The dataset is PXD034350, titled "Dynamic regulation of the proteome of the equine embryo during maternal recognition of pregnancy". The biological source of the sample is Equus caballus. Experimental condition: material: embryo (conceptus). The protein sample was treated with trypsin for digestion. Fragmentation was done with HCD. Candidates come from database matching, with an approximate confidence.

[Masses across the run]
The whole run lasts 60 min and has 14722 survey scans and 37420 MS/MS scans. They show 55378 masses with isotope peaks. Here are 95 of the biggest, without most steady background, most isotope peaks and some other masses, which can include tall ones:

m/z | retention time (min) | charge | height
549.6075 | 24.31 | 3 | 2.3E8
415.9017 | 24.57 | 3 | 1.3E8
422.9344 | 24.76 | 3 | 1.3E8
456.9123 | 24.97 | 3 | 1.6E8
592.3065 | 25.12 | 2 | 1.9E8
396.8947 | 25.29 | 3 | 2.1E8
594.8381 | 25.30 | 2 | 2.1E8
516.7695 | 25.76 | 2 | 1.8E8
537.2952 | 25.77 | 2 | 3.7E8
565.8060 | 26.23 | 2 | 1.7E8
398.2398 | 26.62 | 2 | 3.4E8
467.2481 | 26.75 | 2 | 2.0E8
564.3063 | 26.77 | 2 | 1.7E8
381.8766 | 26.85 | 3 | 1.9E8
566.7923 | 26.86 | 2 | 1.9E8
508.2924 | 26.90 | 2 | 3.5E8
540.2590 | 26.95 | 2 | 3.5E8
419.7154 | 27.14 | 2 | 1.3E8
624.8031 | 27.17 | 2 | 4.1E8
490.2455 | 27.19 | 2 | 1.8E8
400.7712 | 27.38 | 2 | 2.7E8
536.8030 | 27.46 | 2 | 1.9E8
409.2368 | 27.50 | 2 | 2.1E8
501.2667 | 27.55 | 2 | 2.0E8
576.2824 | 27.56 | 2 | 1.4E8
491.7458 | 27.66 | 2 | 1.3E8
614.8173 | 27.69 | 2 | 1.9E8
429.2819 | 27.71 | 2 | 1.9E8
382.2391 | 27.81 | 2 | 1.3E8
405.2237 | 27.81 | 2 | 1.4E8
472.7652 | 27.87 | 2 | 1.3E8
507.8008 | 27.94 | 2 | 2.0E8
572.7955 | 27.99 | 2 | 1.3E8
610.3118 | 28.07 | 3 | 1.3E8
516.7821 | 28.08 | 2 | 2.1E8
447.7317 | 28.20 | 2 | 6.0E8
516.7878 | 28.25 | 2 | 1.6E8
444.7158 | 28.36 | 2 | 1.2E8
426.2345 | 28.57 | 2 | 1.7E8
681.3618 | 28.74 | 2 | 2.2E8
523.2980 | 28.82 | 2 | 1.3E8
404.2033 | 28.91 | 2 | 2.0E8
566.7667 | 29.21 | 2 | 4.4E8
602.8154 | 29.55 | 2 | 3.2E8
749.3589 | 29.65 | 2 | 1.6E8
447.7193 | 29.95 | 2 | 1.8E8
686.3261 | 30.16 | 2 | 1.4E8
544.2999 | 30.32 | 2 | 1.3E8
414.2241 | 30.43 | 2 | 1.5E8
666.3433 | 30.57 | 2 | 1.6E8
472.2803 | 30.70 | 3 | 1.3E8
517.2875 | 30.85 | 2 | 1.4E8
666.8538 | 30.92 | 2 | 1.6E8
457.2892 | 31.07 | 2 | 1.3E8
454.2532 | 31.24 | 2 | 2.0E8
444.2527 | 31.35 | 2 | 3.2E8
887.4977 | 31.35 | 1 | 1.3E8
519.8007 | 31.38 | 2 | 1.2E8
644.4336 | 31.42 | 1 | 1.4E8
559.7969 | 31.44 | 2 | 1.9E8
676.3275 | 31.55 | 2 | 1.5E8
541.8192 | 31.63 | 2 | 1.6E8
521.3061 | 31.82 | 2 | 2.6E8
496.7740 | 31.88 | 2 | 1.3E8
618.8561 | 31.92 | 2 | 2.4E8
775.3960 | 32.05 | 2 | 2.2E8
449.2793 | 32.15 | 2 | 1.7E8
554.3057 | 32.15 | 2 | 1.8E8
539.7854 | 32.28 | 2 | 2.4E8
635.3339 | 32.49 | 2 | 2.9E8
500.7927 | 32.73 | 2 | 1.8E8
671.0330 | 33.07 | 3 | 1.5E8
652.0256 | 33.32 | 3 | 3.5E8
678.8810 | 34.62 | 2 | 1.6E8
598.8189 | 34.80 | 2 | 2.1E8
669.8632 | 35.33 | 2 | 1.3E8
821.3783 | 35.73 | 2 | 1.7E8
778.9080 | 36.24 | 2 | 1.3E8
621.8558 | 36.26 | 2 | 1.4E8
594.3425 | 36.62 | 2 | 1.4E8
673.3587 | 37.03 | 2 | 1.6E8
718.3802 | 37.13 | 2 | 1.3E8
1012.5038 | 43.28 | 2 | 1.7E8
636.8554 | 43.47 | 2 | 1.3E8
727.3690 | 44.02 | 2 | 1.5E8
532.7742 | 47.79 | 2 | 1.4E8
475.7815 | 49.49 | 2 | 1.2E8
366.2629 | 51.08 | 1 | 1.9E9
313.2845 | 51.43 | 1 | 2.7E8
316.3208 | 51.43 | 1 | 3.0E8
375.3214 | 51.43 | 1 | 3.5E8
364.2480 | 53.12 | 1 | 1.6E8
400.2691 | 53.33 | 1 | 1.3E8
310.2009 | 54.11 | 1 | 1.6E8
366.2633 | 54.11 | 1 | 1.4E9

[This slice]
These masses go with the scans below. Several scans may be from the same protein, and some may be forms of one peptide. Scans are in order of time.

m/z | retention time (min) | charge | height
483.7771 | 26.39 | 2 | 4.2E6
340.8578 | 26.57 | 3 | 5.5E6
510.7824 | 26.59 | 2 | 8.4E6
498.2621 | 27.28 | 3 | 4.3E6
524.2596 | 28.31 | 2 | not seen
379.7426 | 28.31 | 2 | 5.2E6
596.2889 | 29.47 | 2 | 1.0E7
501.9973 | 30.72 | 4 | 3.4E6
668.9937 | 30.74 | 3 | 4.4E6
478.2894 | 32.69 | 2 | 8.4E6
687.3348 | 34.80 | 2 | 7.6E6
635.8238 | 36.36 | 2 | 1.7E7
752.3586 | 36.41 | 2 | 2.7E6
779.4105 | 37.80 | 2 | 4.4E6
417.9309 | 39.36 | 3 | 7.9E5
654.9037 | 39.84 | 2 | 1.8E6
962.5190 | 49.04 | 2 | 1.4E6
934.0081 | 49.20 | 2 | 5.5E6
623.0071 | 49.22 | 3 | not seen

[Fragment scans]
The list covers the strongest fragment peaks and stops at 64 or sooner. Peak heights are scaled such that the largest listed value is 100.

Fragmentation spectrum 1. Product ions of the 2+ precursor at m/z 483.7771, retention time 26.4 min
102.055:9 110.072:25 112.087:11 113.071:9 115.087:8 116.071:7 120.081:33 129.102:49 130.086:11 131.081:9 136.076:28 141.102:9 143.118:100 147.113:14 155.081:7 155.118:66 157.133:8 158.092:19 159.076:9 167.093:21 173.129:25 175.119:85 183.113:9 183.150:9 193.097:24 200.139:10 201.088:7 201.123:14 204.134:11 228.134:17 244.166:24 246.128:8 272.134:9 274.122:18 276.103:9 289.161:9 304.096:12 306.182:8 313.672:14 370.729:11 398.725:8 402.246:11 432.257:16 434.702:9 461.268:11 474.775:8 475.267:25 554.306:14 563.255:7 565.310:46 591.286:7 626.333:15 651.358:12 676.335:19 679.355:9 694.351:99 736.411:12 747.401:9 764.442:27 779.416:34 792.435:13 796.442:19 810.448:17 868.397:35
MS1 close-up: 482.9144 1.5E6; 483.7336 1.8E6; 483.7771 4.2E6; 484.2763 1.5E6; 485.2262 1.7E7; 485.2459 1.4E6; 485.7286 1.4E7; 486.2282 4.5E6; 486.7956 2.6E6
Likeliest peptide: TKPTHGIGR
Match probability: 0.35
Protein: Large ribosomal subunit protein mL48 (MRPL48, A0A9L0SIA4), if the peptide is right
Labelled peaks: 175.12 -> y1 +R, 402.25 -> y4 +GIG, 565.31 -> b5, 792.44 -> b8 +GIG, 158.09 -> y1-NH3, 764.44 -> a8, 474.78 -> p-H2O^2, 475.27 -> p-NH3^2, 110.07 -> imm. H, 112.09 -> imm. R-NH3

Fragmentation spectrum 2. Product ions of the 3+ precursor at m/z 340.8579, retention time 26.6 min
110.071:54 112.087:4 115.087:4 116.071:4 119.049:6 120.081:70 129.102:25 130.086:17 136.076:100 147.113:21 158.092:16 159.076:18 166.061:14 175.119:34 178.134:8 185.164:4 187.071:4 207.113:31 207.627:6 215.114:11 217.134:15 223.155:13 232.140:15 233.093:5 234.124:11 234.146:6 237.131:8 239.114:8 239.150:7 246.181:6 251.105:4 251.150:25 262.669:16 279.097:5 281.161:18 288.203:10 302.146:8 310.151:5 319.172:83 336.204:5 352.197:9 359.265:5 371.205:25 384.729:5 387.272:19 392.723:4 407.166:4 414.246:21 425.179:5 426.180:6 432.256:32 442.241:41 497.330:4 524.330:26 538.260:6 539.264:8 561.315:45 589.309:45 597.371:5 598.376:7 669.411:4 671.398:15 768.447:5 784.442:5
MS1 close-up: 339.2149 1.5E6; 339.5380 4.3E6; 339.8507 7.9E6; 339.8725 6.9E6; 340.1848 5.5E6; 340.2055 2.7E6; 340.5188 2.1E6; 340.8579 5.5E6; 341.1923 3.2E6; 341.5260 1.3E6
Likeliest peptide: VRDAFLSGR
Match probability: 0.99
Protein: Aldehyde dehydrogenase (ALDH3A2, A0A3Q2HBG5)
Labelled peaks: 175.12 -> y1 +R, 232.14 -> y2 +G, 319.17 -> y3 +S, 432.26 -> y4 +L, 371.21 -> b3 +VRD, 442.24 -> b4 +A, 589.31 -> b5 +F, 158.09 -> y1-NH3, 215.11 -> y2-NH3, 302.15 -> y3-NH3, 414.25 -> y4-H2O, 207.63 -> y4-H2O^2, 561.32 -> y5-H2O, 281.16 -> y5-H2O^2, 239.15 -> b2-NH3, 120.08 -> b2-NH3^2, 159.08 -> internal-DA-CO, 187.07 -> internal-DA, 112.09 -> imm. R-NH3
Likely interfering peptide: LHPFHVIR, charge 3, m/z 340.20; its peaks: 251.15 -> b2, 288.20 -> y2, 387.27 -> y3, 524.33 -> y4, 671.40 -> y5, 768.45 -> y6

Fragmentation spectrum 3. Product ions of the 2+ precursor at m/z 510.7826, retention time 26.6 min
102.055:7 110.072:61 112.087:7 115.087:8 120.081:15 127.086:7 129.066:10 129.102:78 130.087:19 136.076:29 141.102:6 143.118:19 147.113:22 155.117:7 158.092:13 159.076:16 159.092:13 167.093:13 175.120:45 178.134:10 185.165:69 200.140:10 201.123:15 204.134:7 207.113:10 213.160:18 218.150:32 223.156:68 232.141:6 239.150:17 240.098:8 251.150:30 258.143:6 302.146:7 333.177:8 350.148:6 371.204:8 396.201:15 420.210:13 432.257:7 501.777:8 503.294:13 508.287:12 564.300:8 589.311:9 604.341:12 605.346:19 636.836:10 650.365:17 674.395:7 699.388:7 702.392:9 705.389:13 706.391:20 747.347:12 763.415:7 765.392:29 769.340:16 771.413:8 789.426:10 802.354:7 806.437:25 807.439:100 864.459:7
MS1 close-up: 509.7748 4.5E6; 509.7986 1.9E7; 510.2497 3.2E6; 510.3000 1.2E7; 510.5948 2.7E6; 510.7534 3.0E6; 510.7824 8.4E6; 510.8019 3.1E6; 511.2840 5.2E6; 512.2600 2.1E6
Same neutral mass as scan 2, in a different charge state and at about the same time. The peaks in common include scan 2's b3, b5, y1, y2 and y4.
Likeliest peptide: VRDAFLSGR
Match probability: 0.98
Protein: Aldehyde dehydrogenase (ALDH3A2, A0A3Q2HBG5)
Labelled peaks: 175.12 -> y1 +R, 232.14 -> y2 +G, 432.26 -> y4 +LS, 650.37 -> y6 +AF, 765.39 -> y7 +D, 371.20 -> b3 +VRD, 589.31 -> b5 +AF, 702.39 -> b6 +L, 789.43 -> b7 +S, 158.09 -> y1-NH3, 302.15 -> y3-NH3, 239.15 -> b2-NH3, 771.41 -> b7-H2O, 674.40 -> a6, 501.78 -> p-H2O^2, 112.09 -> imm. R-NH3, 120.08 -> imm. F

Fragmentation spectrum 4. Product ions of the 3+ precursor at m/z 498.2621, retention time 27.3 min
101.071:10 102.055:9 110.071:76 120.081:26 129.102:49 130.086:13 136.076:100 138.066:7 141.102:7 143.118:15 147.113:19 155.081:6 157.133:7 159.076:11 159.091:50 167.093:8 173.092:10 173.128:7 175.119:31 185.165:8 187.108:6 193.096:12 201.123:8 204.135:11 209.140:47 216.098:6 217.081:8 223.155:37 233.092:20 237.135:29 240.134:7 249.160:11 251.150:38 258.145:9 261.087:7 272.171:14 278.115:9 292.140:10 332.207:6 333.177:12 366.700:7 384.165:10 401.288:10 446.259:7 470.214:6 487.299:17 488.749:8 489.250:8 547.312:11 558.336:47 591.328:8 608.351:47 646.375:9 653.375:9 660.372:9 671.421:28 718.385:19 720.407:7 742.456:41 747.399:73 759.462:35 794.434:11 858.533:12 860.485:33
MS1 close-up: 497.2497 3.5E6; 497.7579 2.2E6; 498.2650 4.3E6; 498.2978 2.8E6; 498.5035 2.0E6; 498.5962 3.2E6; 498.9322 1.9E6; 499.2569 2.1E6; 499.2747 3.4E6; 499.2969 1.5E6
Likeliest peptide: YNTDGSIAIASKPR
Match probability: 0.99
Protein: 3-oxoacid CoA-transferase (OXCT1, A0A3Q2H1B7)
Labelled peaks: 175.12 -> y1 +R, 272.17 -> y2 +P, 487.30 -> y4 +SK, 558.34 -> y5 +A, 671.42 -> y6 +I, 742.46 -> y7 +A, 278.12 -> b2 +YN, 261.09 -> b2-NH3, 240.13 -> internal-GSI-H2O, 258.15 -> internal-GSI, 136.08 -> imm. Y
Likely interfering peptide: HVLVTLGEK, charge 2, m/z 498.30; its peaks: 147.11 -> y1, 237.14 -> b2, 333.18 -> y3, 446.26 -> y4, 547.31 -> y5, 646.38 -> y6, 759.46 -> y7, 858.53 -> y8

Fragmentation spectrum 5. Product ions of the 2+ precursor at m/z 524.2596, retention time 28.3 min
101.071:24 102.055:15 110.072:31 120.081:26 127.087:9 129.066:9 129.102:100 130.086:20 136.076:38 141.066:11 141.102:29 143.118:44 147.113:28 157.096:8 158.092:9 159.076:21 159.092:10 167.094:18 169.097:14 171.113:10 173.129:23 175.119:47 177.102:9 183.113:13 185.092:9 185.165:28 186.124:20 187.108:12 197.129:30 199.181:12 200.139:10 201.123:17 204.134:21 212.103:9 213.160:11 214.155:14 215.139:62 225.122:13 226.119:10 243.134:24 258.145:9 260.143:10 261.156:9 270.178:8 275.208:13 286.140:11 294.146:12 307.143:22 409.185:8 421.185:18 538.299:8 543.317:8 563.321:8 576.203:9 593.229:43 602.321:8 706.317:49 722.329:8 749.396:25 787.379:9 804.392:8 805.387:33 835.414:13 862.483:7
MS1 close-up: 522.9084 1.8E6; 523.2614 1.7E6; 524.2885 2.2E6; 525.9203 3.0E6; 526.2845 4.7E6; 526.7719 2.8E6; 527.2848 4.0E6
Likeliest peptide: ELVLD[Carbamidomethyl]NC[Carbamidomethyl]K
Match probability: 0.90
Protein: Acidic leucine-rich nuclear phosphoprotein 32 family member (NANS, A0A5F5PXD0)
Labelled peaks: 147.11 -> y1 +K, 307.14 -> y2 +C[Carbamidomethyl], 421.19 -> y3 +N, 593.23 -> y4 +D[Carbamidomethyl], 706.32 -> y5 +L, 805.39 -> y6 +V, 243.13 -> b2 +EL, 129.10 -> y1-H2O, 130.09 -> y1-NH3, 576.20 -> y4-NH3, 787.38 -> y6-H2O, 225.12 -> b2-H2O, 102.06 -> a1, 215.14 -> a2

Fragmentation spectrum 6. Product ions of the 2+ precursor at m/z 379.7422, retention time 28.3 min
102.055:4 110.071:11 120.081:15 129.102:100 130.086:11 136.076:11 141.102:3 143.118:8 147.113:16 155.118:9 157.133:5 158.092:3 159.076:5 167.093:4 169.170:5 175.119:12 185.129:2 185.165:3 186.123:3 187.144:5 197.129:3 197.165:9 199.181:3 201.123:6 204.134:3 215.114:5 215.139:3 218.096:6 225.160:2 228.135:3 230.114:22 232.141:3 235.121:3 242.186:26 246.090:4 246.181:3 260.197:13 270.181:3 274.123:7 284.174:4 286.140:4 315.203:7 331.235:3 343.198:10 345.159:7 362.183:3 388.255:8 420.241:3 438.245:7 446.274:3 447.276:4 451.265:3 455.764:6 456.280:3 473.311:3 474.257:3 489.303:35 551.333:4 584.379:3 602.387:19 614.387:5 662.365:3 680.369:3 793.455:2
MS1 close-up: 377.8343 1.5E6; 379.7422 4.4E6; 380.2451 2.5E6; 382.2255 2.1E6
Likeliest peptide: [Carbamidomethyl]-VLTGALK
Match probability: 0.90
Protein: Ethylmalonyl-CoA decarboxylase (ECHDC1, A0A3Q2ICQ1)
Labelled peaks: 147.11 -> y1 +K, 260.20 -> y2 +L, 331.24 -> y3 +A, 388.26 -> y4 +G, 489.30 -> y5 +T, 602.39 -> y6 +L, 270.18 -> b2 +[Carbamidomethyl]-VL, 130.09 -> y1-NH3, 584.38 -> y6-H2O, 129.10 -> a1, 242.19 -> a2, 157.13 -> internal-AL-CO, 159.08 -> internal-TG, 185.13 -> internal-AL, 187.14 -> internal-LT-CO, 197.13 -> internal-LT-H2O, 215.14 -> internal-LT, 230.11 -> internal-TGA, 343.20 -> internal-LTGA

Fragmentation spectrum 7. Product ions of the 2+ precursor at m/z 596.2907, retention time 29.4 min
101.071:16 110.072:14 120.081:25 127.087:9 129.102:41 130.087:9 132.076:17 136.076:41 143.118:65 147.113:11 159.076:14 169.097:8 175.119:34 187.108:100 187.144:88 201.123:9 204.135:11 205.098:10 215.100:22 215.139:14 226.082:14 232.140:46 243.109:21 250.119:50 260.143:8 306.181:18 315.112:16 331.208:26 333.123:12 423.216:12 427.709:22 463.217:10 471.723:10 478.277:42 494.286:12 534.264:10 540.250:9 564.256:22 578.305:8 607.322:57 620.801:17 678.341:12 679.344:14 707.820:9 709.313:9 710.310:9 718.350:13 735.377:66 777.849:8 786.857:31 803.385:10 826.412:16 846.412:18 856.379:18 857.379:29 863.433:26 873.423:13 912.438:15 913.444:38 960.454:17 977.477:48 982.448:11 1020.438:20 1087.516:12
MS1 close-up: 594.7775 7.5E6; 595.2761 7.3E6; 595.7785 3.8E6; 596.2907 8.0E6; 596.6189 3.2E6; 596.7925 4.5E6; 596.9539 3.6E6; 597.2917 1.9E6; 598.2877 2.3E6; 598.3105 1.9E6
Likeliest peptide: not identified

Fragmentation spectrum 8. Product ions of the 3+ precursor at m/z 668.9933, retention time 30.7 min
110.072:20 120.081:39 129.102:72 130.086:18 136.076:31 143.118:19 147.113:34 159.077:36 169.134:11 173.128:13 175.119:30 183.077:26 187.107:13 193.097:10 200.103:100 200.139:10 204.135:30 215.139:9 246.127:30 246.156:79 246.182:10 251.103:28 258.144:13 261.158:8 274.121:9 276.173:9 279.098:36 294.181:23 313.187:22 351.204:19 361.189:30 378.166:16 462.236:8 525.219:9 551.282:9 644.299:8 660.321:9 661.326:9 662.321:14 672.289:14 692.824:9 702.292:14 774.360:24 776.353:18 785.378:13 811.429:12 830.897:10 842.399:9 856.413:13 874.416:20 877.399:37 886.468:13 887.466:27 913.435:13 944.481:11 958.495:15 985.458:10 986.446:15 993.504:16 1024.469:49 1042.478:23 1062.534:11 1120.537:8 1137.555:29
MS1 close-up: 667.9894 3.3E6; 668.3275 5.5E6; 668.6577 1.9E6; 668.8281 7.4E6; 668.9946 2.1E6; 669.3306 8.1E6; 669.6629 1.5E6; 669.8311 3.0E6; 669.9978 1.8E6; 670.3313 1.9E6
Likeliest peptide: TGVSLYDTSHGFHEEVVK
Match probability: 0.99
Protein: Ethylmalonyl-CoA decarboxylase (ECHDC1, A0A3Q2ICQ1)
Labelled peaks: 147.11 -> y1 +K, 246.18 -> y2 +V, 173.13 -> y3^2 +V, 887.47 -> y7, 944.48 -> y8 +G, 692.82 -> y12^2, 774.36 -> y13^2 +Y, 830.90 -> y14^2 +L, 874.42 -> y15^2 +S, 159.08 -> b2 +TG, 258.14 -> b3 +V, 129.10 -> y1-H2O, 130.09 -> y1-NH3, 110.07 -> imm. H, 120.08 -> imm. F, 136.08 -> imm. Y

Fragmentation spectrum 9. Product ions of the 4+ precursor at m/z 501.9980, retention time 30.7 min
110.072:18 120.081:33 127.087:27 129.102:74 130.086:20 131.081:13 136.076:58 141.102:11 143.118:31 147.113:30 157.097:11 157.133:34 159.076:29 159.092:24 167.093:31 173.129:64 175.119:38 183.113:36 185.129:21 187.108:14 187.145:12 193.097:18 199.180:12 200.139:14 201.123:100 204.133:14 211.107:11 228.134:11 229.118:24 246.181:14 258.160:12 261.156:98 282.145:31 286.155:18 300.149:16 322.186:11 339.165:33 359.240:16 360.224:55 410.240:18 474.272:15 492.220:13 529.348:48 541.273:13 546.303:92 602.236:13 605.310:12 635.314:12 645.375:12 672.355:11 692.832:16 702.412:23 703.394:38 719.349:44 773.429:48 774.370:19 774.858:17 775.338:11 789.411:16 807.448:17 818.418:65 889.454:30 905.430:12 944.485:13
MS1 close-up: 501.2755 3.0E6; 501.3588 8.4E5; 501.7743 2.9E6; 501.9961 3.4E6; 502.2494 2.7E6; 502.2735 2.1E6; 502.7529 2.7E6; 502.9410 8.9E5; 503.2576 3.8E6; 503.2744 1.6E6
Same neutral mass as scan 8, at another charge and at about the same time. The peaks in common include that scan's b2, y1, y2, y3^2, y8 and y12^2.
Likeliest peptide: TGVSLYDTSHGFHEEVVK
Match probability: 0.99
Protein: Ethylmalonyl-CoA decarboxylase (ECHDC1, A0A3Q2ICQ1)
Labelled peaks: 147.11 -> y1 +K, 246.18 -> y2 +V, 173.13 -> y3^2 +V, 944.49 -> y8, 541.27 -> y9^2 +H, 635.31 -> y11^2 +TS, 692.83 -> y12^2 +D, 159.08 -> b2 +TG, 129.10 -> y1-H2O, 130.09 -> y1-NH3, 131.08 -> a2, 110.07 -> imm. H, 120.08 -> imm. F, 136.08 -> imm. Y

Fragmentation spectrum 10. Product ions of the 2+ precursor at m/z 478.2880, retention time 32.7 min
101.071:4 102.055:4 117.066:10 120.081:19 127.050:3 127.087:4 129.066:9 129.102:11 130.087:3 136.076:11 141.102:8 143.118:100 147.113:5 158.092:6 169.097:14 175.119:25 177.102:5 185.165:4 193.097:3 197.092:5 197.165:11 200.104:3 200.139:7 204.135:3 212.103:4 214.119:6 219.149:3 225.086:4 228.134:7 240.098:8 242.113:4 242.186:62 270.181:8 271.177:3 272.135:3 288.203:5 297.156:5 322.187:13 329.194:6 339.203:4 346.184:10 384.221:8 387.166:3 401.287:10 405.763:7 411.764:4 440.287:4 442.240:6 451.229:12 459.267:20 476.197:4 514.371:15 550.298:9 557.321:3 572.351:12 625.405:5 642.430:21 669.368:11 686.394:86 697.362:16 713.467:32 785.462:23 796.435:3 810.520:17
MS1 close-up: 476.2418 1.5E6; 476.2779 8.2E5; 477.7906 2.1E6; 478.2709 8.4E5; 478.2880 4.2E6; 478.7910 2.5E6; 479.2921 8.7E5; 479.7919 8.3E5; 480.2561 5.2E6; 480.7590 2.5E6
Likeliest peptide: [Carbamidomethyl]-LVNIIGNR
Match probability: 0.85
Protein: Ethylmalonyl-CoA decarboxylase (ECHDC1, A0A3Q2ICQ1)
Labelled peaks: 175.12 -> y1 +R, 346.18 -> y3 +GN, 459.27 -> y4 +I, 572.35 -> y5 +I, 686.39 -> y6 +N, 785.46 -> y7 +V, 270.18 -> b2 +[Carbamidomethyl]-LV, 384.22 -> b3 +N, 158.09 -> y1-NH3, 272.14 -> y2-NH3, 442.24 -> y4-NH3, 669.37 -> y6-NH3, 143.12 -> a1, 242.19 -> a2, 200.14 -> internal-NI-CO, 214.12 -> internal-VN, 228.13 -> internal-NI, 440.29 -> internal-VNII

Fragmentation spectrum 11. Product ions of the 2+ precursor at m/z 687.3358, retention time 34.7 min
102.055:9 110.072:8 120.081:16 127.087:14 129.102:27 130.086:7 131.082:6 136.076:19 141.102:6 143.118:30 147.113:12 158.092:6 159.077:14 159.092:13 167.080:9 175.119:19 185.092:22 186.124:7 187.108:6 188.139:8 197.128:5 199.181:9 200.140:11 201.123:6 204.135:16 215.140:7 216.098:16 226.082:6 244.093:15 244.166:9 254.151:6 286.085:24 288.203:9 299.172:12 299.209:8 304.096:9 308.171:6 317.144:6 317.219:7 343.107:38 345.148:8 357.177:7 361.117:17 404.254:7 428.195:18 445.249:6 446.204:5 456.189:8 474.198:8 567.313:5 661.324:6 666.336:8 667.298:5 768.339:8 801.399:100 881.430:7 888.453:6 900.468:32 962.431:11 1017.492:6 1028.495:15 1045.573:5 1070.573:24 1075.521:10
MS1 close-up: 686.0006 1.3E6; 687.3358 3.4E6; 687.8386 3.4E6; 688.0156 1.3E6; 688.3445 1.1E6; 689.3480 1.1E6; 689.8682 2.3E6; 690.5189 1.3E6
Likeliest peptide: unidentified

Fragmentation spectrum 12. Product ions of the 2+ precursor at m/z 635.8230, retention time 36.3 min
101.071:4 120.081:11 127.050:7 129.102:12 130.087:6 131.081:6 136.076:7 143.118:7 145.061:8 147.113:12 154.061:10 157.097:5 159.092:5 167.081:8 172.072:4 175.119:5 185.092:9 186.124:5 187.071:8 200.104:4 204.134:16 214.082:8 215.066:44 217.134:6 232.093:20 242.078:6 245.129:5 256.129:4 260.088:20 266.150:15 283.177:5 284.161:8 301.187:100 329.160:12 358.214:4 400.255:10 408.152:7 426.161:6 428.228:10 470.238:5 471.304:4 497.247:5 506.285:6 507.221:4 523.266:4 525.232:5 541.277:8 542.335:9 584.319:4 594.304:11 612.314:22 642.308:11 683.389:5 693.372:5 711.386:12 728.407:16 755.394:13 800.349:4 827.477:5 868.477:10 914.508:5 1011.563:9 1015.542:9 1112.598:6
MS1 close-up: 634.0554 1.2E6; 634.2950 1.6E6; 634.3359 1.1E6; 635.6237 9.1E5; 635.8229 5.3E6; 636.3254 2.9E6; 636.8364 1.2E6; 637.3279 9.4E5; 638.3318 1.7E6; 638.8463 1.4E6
Likeliest peptide: [Carbamidomethyl]-DSPSVWAAVPGK
Match probability: 0.40
Lower-ranked matches: D[Carbamidomethyl]SPSVWAAVPGK, probability 0.30
Localization is not certain.
Protein: Profilin (PFN1, F6UJ33), if the peptide is right
Labelled peaks (first sequence): 147.11 -> y1 +K, 204.13 -> y2 +G, 301.19 -> y3 +P, 400.26 -> y4 +V, 542.34 -> y6 +AA, 728.41 -> y7 +W, 827.48 -> y8 +V, 914.51 -> y9 +S, 1011.56 -> y10 +P, 506.29 -> y10^2, 260.09 -> b2 +[Carbamidomethyl]-DS, 129.10 -> y1-H2O, 130.09 -> y1-NH3, 186.12 -> y2-H2O, 283.18 -> y3-H2O, 284.16 -> y3-NH3, 711.39 -> y7-NH3, 242.08 -> b2-H2O, 426.16 -> b4-H2O, 525.23 -> b5-H2O, 145.06 -> a1, 232.09 -> a2, 157.10 -> internal-SP-CO, 167.08 -> internal-SP-H2O, 185.09 -> internal-SP, 329.16 -> internal-WAA, 428.23 -> internal-VWAA, 470.24 -> internal-PSVW, 541.28 -> internal-PSVWA, 612.31 -> internal-PSVWAA, 159.09 -> imm. W

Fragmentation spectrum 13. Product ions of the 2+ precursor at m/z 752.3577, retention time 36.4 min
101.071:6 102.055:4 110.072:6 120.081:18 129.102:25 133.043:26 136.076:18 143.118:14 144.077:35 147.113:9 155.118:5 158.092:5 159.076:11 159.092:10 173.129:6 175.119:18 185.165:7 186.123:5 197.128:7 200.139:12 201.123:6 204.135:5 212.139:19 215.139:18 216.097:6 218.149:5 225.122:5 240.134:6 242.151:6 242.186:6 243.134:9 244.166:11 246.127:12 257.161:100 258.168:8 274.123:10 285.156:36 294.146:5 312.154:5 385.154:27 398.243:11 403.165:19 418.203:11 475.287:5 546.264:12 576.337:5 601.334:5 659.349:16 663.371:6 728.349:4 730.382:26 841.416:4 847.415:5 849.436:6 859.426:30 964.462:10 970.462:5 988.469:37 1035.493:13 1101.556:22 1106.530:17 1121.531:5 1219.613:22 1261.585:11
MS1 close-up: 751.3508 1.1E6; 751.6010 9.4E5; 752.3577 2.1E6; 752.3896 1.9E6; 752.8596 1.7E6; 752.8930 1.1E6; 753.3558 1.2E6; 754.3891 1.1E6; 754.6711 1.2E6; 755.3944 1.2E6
Likeliest peptide: ELC[Carbamidomethyl]LEEALQNER
Match probability: 0.99
Protein: Ethylmalonyl-CoA decarboxylase (ECHDC1, A0A3Q2ICQ1)
Labelled peaks: 175.12 -> y1 +R, 418.20 -> y3 +NE, 546.26 -> y4 +Q, 659.35 -> y5 +L, 730.38 -> y6 +A, 859.43 -> y7 +E, 988.47 -> y8 +E, 1101.56 -> y9 +L, 1261.59 -> y10 +C[Carbamidomethyl], 243.13 -> b2 +EL, 403.17 -> b3 +C[Carbamidomethyl], 158.09 -> y1-NH3, 841.42 -> y7-H2O, 970.46 -> y8-H2O, 225.12 -> b2-H2O, 385.15 -> b3-H2O, 102.06 -> a1, 215.14 -> a2, 101.07 -> imm. Q, 133.04 -> imm. C(cam)

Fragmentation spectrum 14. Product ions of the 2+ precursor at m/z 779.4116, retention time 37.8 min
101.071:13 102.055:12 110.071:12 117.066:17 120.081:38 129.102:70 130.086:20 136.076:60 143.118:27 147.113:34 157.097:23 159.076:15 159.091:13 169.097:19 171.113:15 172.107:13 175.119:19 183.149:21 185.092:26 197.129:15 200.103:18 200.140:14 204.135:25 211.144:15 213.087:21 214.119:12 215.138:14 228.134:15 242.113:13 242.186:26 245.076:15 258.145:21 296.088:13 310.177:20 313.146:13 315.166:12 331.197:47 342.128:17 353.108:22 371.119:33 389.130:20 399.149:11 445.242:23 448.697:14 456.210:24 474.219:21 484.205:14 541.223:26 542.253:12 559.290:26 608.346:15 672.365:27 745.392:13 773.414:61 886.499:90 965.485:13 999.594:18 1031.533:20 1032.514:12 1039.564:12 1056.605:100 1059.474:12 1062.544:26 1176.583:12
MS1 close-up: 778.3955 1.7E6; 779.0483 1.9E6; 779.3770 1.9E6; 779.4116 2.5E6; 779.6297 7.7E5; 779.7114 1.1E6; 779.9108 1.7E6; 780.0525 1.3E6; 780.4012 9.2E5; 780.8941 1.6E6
Likeliest peptide: EDSGIGILTLNNPSK
Match probability: 0.99
Protein: Ethylmalonyl-CoA decarboxylase (ECHDC1, A0A3Q2ICQ1)
Labelled peaks: 147.11 -> y1 +K, 331.20 -> y3 +PS, 445.24 -> y4 +N, 672.37 -> y6 +LN, 773.41 -> y7 +T, 886.50 -> y8 +L, 1056.61 -> y10 +GI, 245.08 -> b2 +ED, 389.13 -> b4 +SG, 129.10 -> y1-H2O, 130.09 -> y1-NH3, 542.25 -> y5-NH3, 371.12 -> b4-H2O, 484.21 -> b5-H2O, 541.22 -> b6-H2O, 102.06 -> a1, 228.13 -> internal-GIG, 258.15 -> internal-SGI, 315.17 -> internal-SGIG

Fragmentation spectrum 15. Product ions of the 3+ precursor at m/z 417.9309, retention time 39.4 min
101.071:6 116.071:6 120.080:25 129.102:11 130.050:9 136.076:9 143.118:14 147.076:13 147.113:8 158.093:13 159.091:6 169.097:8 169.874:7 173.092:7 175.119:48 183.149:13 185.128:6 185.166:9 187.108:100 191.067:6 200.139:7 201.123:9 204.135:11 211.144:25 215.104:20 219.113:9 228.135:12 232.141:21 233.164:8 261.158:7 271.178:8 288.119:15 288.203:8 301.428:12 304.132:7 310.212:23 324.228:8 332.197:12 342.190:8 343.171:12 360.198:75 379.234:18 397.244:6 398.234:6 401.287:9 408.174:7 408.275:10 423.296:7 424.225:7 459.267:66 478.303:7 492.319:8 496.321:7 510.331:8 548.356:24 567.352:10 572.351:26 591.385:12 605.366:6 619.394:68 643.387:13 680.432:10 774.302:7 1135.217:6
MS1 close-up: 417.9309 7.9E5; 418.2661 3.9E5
Likeliest peptide: LPLVSVALVQGR
Match probability: 0.99
Protein: Ethylmalonyl-CoA decarboxylase (ECHDC1, A0A3Q2ICQ1)
Labelled peaks: 175.12 -> y1 +R, 232.14 -> y2 +G, 360.20 -> y3 +Q, 459.27 -> y4 +V, 572.35 -> y5 +L, 643.39 -> y6 +A, 211.14 -> b2 +LP, 324.23 -> b3 +L, 423.30 -> b4 +V, 510.33 -> b5 +S, 680.43 -> b7 +VA, 158.09 -> y1-NH3, 342.19 -> y3-H2O, 343.17 -> y3-NH3, 492.32 -> b5-H2O, 591.39 -> b6-H2O, 183.15 -> a2, 310.21 -> internal-PLV, 397.24 -> internal-PLVS, 567.35 -> internal-PLVSVA, 101.07 -> imm. Q

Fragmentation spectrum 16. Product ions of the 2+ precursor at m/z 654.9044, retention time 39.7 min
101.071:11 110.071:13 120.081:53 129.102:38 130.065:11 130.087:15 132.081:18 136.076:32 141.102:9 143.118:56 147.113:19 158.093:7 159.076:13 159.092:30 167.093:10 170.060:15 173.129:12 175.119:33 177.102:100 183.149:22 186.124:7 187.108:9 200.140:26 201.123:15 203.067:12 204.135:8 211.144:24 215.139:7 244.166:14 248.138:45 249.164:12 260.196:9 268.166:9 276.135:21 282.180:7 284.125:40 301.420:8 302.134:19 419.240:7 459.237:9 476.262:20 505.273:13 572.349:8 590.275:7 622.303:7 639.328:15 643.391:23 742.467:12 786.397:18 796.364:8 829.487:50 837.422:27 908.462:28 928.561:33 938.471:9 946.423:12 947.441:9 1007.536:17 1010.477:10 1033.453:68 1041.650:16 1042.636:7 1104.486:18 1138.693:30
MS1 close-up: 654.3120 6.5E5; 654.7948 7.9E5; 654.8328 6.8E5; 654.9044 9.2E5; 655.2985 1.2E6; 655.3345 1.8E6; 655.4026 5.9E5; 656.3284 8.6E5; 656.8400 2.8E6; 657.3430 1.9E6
Relative to scan 15, this peptide measures about 57.02 Da heavier. The peaks in common include scan 15's y1, y5 and y6. Moved by the same mass: that scan's b2 to 268.17.
Likeliest peptide: [Carbamidomethyl]-LPLVSVALVQGR
Match probability: 0.85
Protein: Ethylmalonyl-CoA decarboxylase (ECHDC1, A0A3Q2ICQ1)
Labelled peaks: 175.12 -> y1 +R, 572.35 -> y5, 643.39 -> y6 +A, 742.47 -> y7 +V, 829.49 -> y8 +S, 928.56 -> y9 +V, 1041.65 -> y10 +L, 1138.69 -> y11 +P, 268.17 -> b2 +[Carbamidomethyl]-LP, 158.09 -> y1-NH3, 143.12 -> a1, 101.07 -> imm. Q

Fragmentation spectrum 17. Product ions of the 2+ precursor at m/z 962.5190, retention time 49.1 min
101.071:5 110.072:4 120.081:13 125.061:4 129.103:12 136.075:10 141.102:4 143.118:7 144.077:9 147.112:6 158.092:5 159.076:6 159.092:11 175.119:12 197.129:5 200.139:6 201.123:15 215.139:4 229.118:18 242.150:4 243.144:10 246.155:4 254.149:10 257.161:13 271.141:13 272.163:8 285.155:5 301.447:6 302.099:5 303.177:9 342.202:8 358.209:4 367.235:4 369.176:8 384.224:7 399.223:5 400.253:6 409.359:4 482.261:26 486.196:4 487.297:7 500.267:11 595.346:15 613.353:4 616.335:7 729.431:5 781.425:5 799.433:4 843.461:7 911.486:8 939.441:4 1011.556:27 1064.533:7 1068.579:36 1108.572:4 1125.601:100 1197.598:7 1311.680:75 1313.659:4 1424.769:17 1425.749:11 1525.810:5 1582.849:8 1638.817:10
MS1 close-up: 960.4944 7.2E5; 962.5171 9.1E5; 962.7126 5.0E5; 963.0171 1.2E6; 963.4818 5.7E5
Likeliest peptide: no reliable match

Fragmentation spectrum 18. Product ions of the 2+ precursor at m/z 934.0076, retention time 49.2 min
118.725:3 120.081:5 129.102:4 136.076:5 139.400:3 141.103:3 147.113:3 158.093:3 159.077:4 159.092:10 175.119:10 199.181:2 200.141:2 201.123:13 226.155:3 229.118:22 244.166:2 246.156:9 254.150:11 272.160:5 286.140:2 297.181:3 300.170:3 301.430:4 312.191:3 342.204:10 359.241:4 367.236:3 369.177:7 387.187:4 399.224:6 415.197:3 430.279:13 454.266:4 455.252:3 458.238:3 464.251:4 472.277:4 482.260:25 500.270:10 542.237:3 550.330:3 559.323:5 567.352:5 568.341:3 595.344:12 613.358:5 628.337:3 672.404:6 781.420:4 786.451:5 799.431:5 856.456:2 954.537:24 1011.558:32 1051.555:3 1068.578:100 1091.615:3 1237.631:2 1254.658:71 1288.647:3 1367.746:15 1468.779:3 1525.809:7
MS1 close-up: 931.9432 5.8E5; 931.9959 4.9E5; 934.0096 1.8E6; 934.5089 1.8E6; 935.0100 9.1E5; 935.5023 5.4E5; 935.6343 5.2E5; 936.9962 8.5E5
Likeliest peptide: DLLGTLWGGPANLEAIAR
Match probability: 0.99
Protein: Ethylmalonyl-CoA decarboxylase (ECHDC1, A0A3Q2ICQ1)
Labelled peaks: 175.12 -> y1 +R, 246.16 -> y2 +A, 359.24 -> y3 +I, 430.28 -> y4 +A, 559.32 -> y5 +E, 672.40 -> y6 +L, 786.45 -> y7 +N, 954.54 -> y9 +PA, 1011.56 -> y10 +G, 1068.58 -> y11 +G, 1254.66 -> y12 +W, 1367.75 -> y13 +L, 1468.78 -> y14 +T, 1525.81 -> y15 +G, 229.12 -> b2 +DL, 342.20 -> b3 +L, 399.22 -> b4 +G, 500.27 -> b5 +T, 613.36 -> b6 +L, 799.43 -> b7 +W, 856.46 -> b8 +G, 158.09 -> y1-NH3, 1051.56 -> y11-NH3, 1237.63 -> y12-NH3, 482.26 -> b5-H2O, 595.34 -> b6-H2O, 781.42 -> b7-H2O, 201.12 -> a2, 472.28 -> a5, 159.08 -> internal-GT, 254.15 -> internal-LGT-H2O, 272.16 -> internal-LGT, 300.17 -> internal-LW, 458.24 -> internal-GTLW, 159.09 -> imm. W

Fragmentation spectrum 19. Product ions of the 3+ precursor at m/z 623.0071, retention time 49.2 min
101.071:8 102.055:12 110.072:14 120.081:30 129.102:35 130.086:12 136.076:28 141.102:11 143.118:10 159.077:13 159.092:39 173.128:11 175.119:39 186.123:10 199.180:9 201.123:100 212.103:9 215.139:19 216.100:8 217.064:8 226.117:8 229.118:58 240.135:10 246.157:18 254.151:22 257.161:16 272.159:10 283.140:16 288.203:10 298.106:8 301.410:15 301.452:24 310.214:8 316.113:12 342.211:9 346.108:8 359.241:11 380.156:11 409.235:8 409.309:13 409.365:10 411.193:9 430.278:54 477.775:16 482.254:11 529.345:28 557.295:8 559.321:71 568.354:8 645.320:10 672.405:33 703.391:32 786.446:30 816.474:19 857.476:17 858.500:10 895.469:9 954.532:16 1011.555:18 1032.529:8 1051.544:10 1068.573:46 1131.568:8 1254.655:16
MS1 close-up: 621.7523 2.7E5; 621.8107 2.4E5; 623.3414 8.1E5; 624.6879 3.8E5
The same neutral mass as scan 18, at another charge and at about the same time. Shared peaks include that scan's y4, y5, y6, y7, y9, y10, y11 and y12.
Likeliest peptide: DLLGTLWGGPANLEAIAR
Match probability: 0.99
Protein: Ethylmalonyl-CoA decarboxylase (ECHDC1, A0A3Q2ICQ1)
Labelled peaks: 175.12 -> y1 +R, 246.16 -> y2 +A, 359.24 -> y3 +I, 430.28 -> y4 +A, 559.32 -> y5 +E, 672.41 -> y6 +L, 786.45 -> y7 +N, 857.48 -> y8 +A, 954.53 -> y9 +P, 477.78 -> y9^2, 1011.56 -> y10 +G, 1068.57 -> y11 +G, 1254.66 -> y12 +W, 229.12 -> b2 +DL, 342.21 -> y3-NH3, 1051.54 -> y11-NH3, 482.25 -> b5-H2O, 895.47 -> b9-H2O, 201.12 -> a2, 159.08 -> internal-GT, 212.10 -> internal-GGP, 215.14 -> internal-TL, 226.12 -> internal-GPA, 254.15 -> internal-LGT-H2O, 272.16 -> internal-LGT, 283.14 -> internal-PAN, 102.06 -> imm. E, 159.09 -> imm. W

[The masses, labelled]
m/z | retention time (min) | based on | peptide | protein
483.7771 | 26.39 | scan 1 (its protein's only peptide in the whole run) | TKPTHGIGR (only a guess) | MRPL48, if the peptide is right (rests on one peptide)
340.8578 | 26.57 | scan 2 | VRDAFLSGR | ALDH3A2
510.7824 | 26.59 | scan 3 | VRDAFLSGR | ALDH3A2
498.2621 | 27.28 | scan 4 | YNTDGSIAIASKPR | OXCT1
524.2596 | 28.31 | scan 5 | ELVLD[Carbamidomethyl]NC[Carbamidomethyl]K | NANS
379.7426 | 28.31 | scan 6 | [Carbamidomethyl]-VLTGALK | ECHDC1
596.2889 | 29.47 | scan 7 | unknown | -
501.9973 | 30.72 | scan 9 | TGVSLYDTSHGFHEEVVK | ECHDC1
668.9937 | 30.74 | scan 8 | TGVSLYDTSHGFHEEVVK | ECHDC1
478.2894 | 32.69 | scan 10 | [Carbamidomethyl]-LVNIIGNR | ECHDC1
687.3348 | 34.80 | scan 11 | unknown | -
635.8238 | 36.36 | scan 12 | [Carbamidomethyl]-DSPSVWAAVPGK (only a guess) | PFN1, if the peptide is right
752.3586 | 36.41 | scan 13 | ELC[Carbamidomethyl]LEEALQNER | ECHDC1
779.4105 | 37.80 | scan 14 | EDSGIGILTLNNPSK | ECHDC1
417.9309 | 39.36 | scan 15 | LPLVSVALVQGR | ECHDC1
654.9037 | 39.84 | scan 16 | [Carbamidomethyl]-LPLVSVALVQGR | ECHDC1
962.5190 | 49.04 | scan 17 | unknown | -
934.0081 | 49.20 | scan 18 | DLLGTLWGGPANLEAIAR | ECHDC1
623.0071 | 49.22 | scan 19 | DLLGTLWGGPANLEAIAR | ECHDC1

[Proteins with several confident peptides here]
- Scans 6, 8, 9, 10, 13, 14, 15, 16, 18 and 19: 7 peptides of Ethylmalonyl-CoA decarboxylase (ECHDC1, A0A3Q2ICQ1). These scans cover residues 76-93, 109-123, 195-206, 248-255, 260-266 and 321-350 of its 356 residues.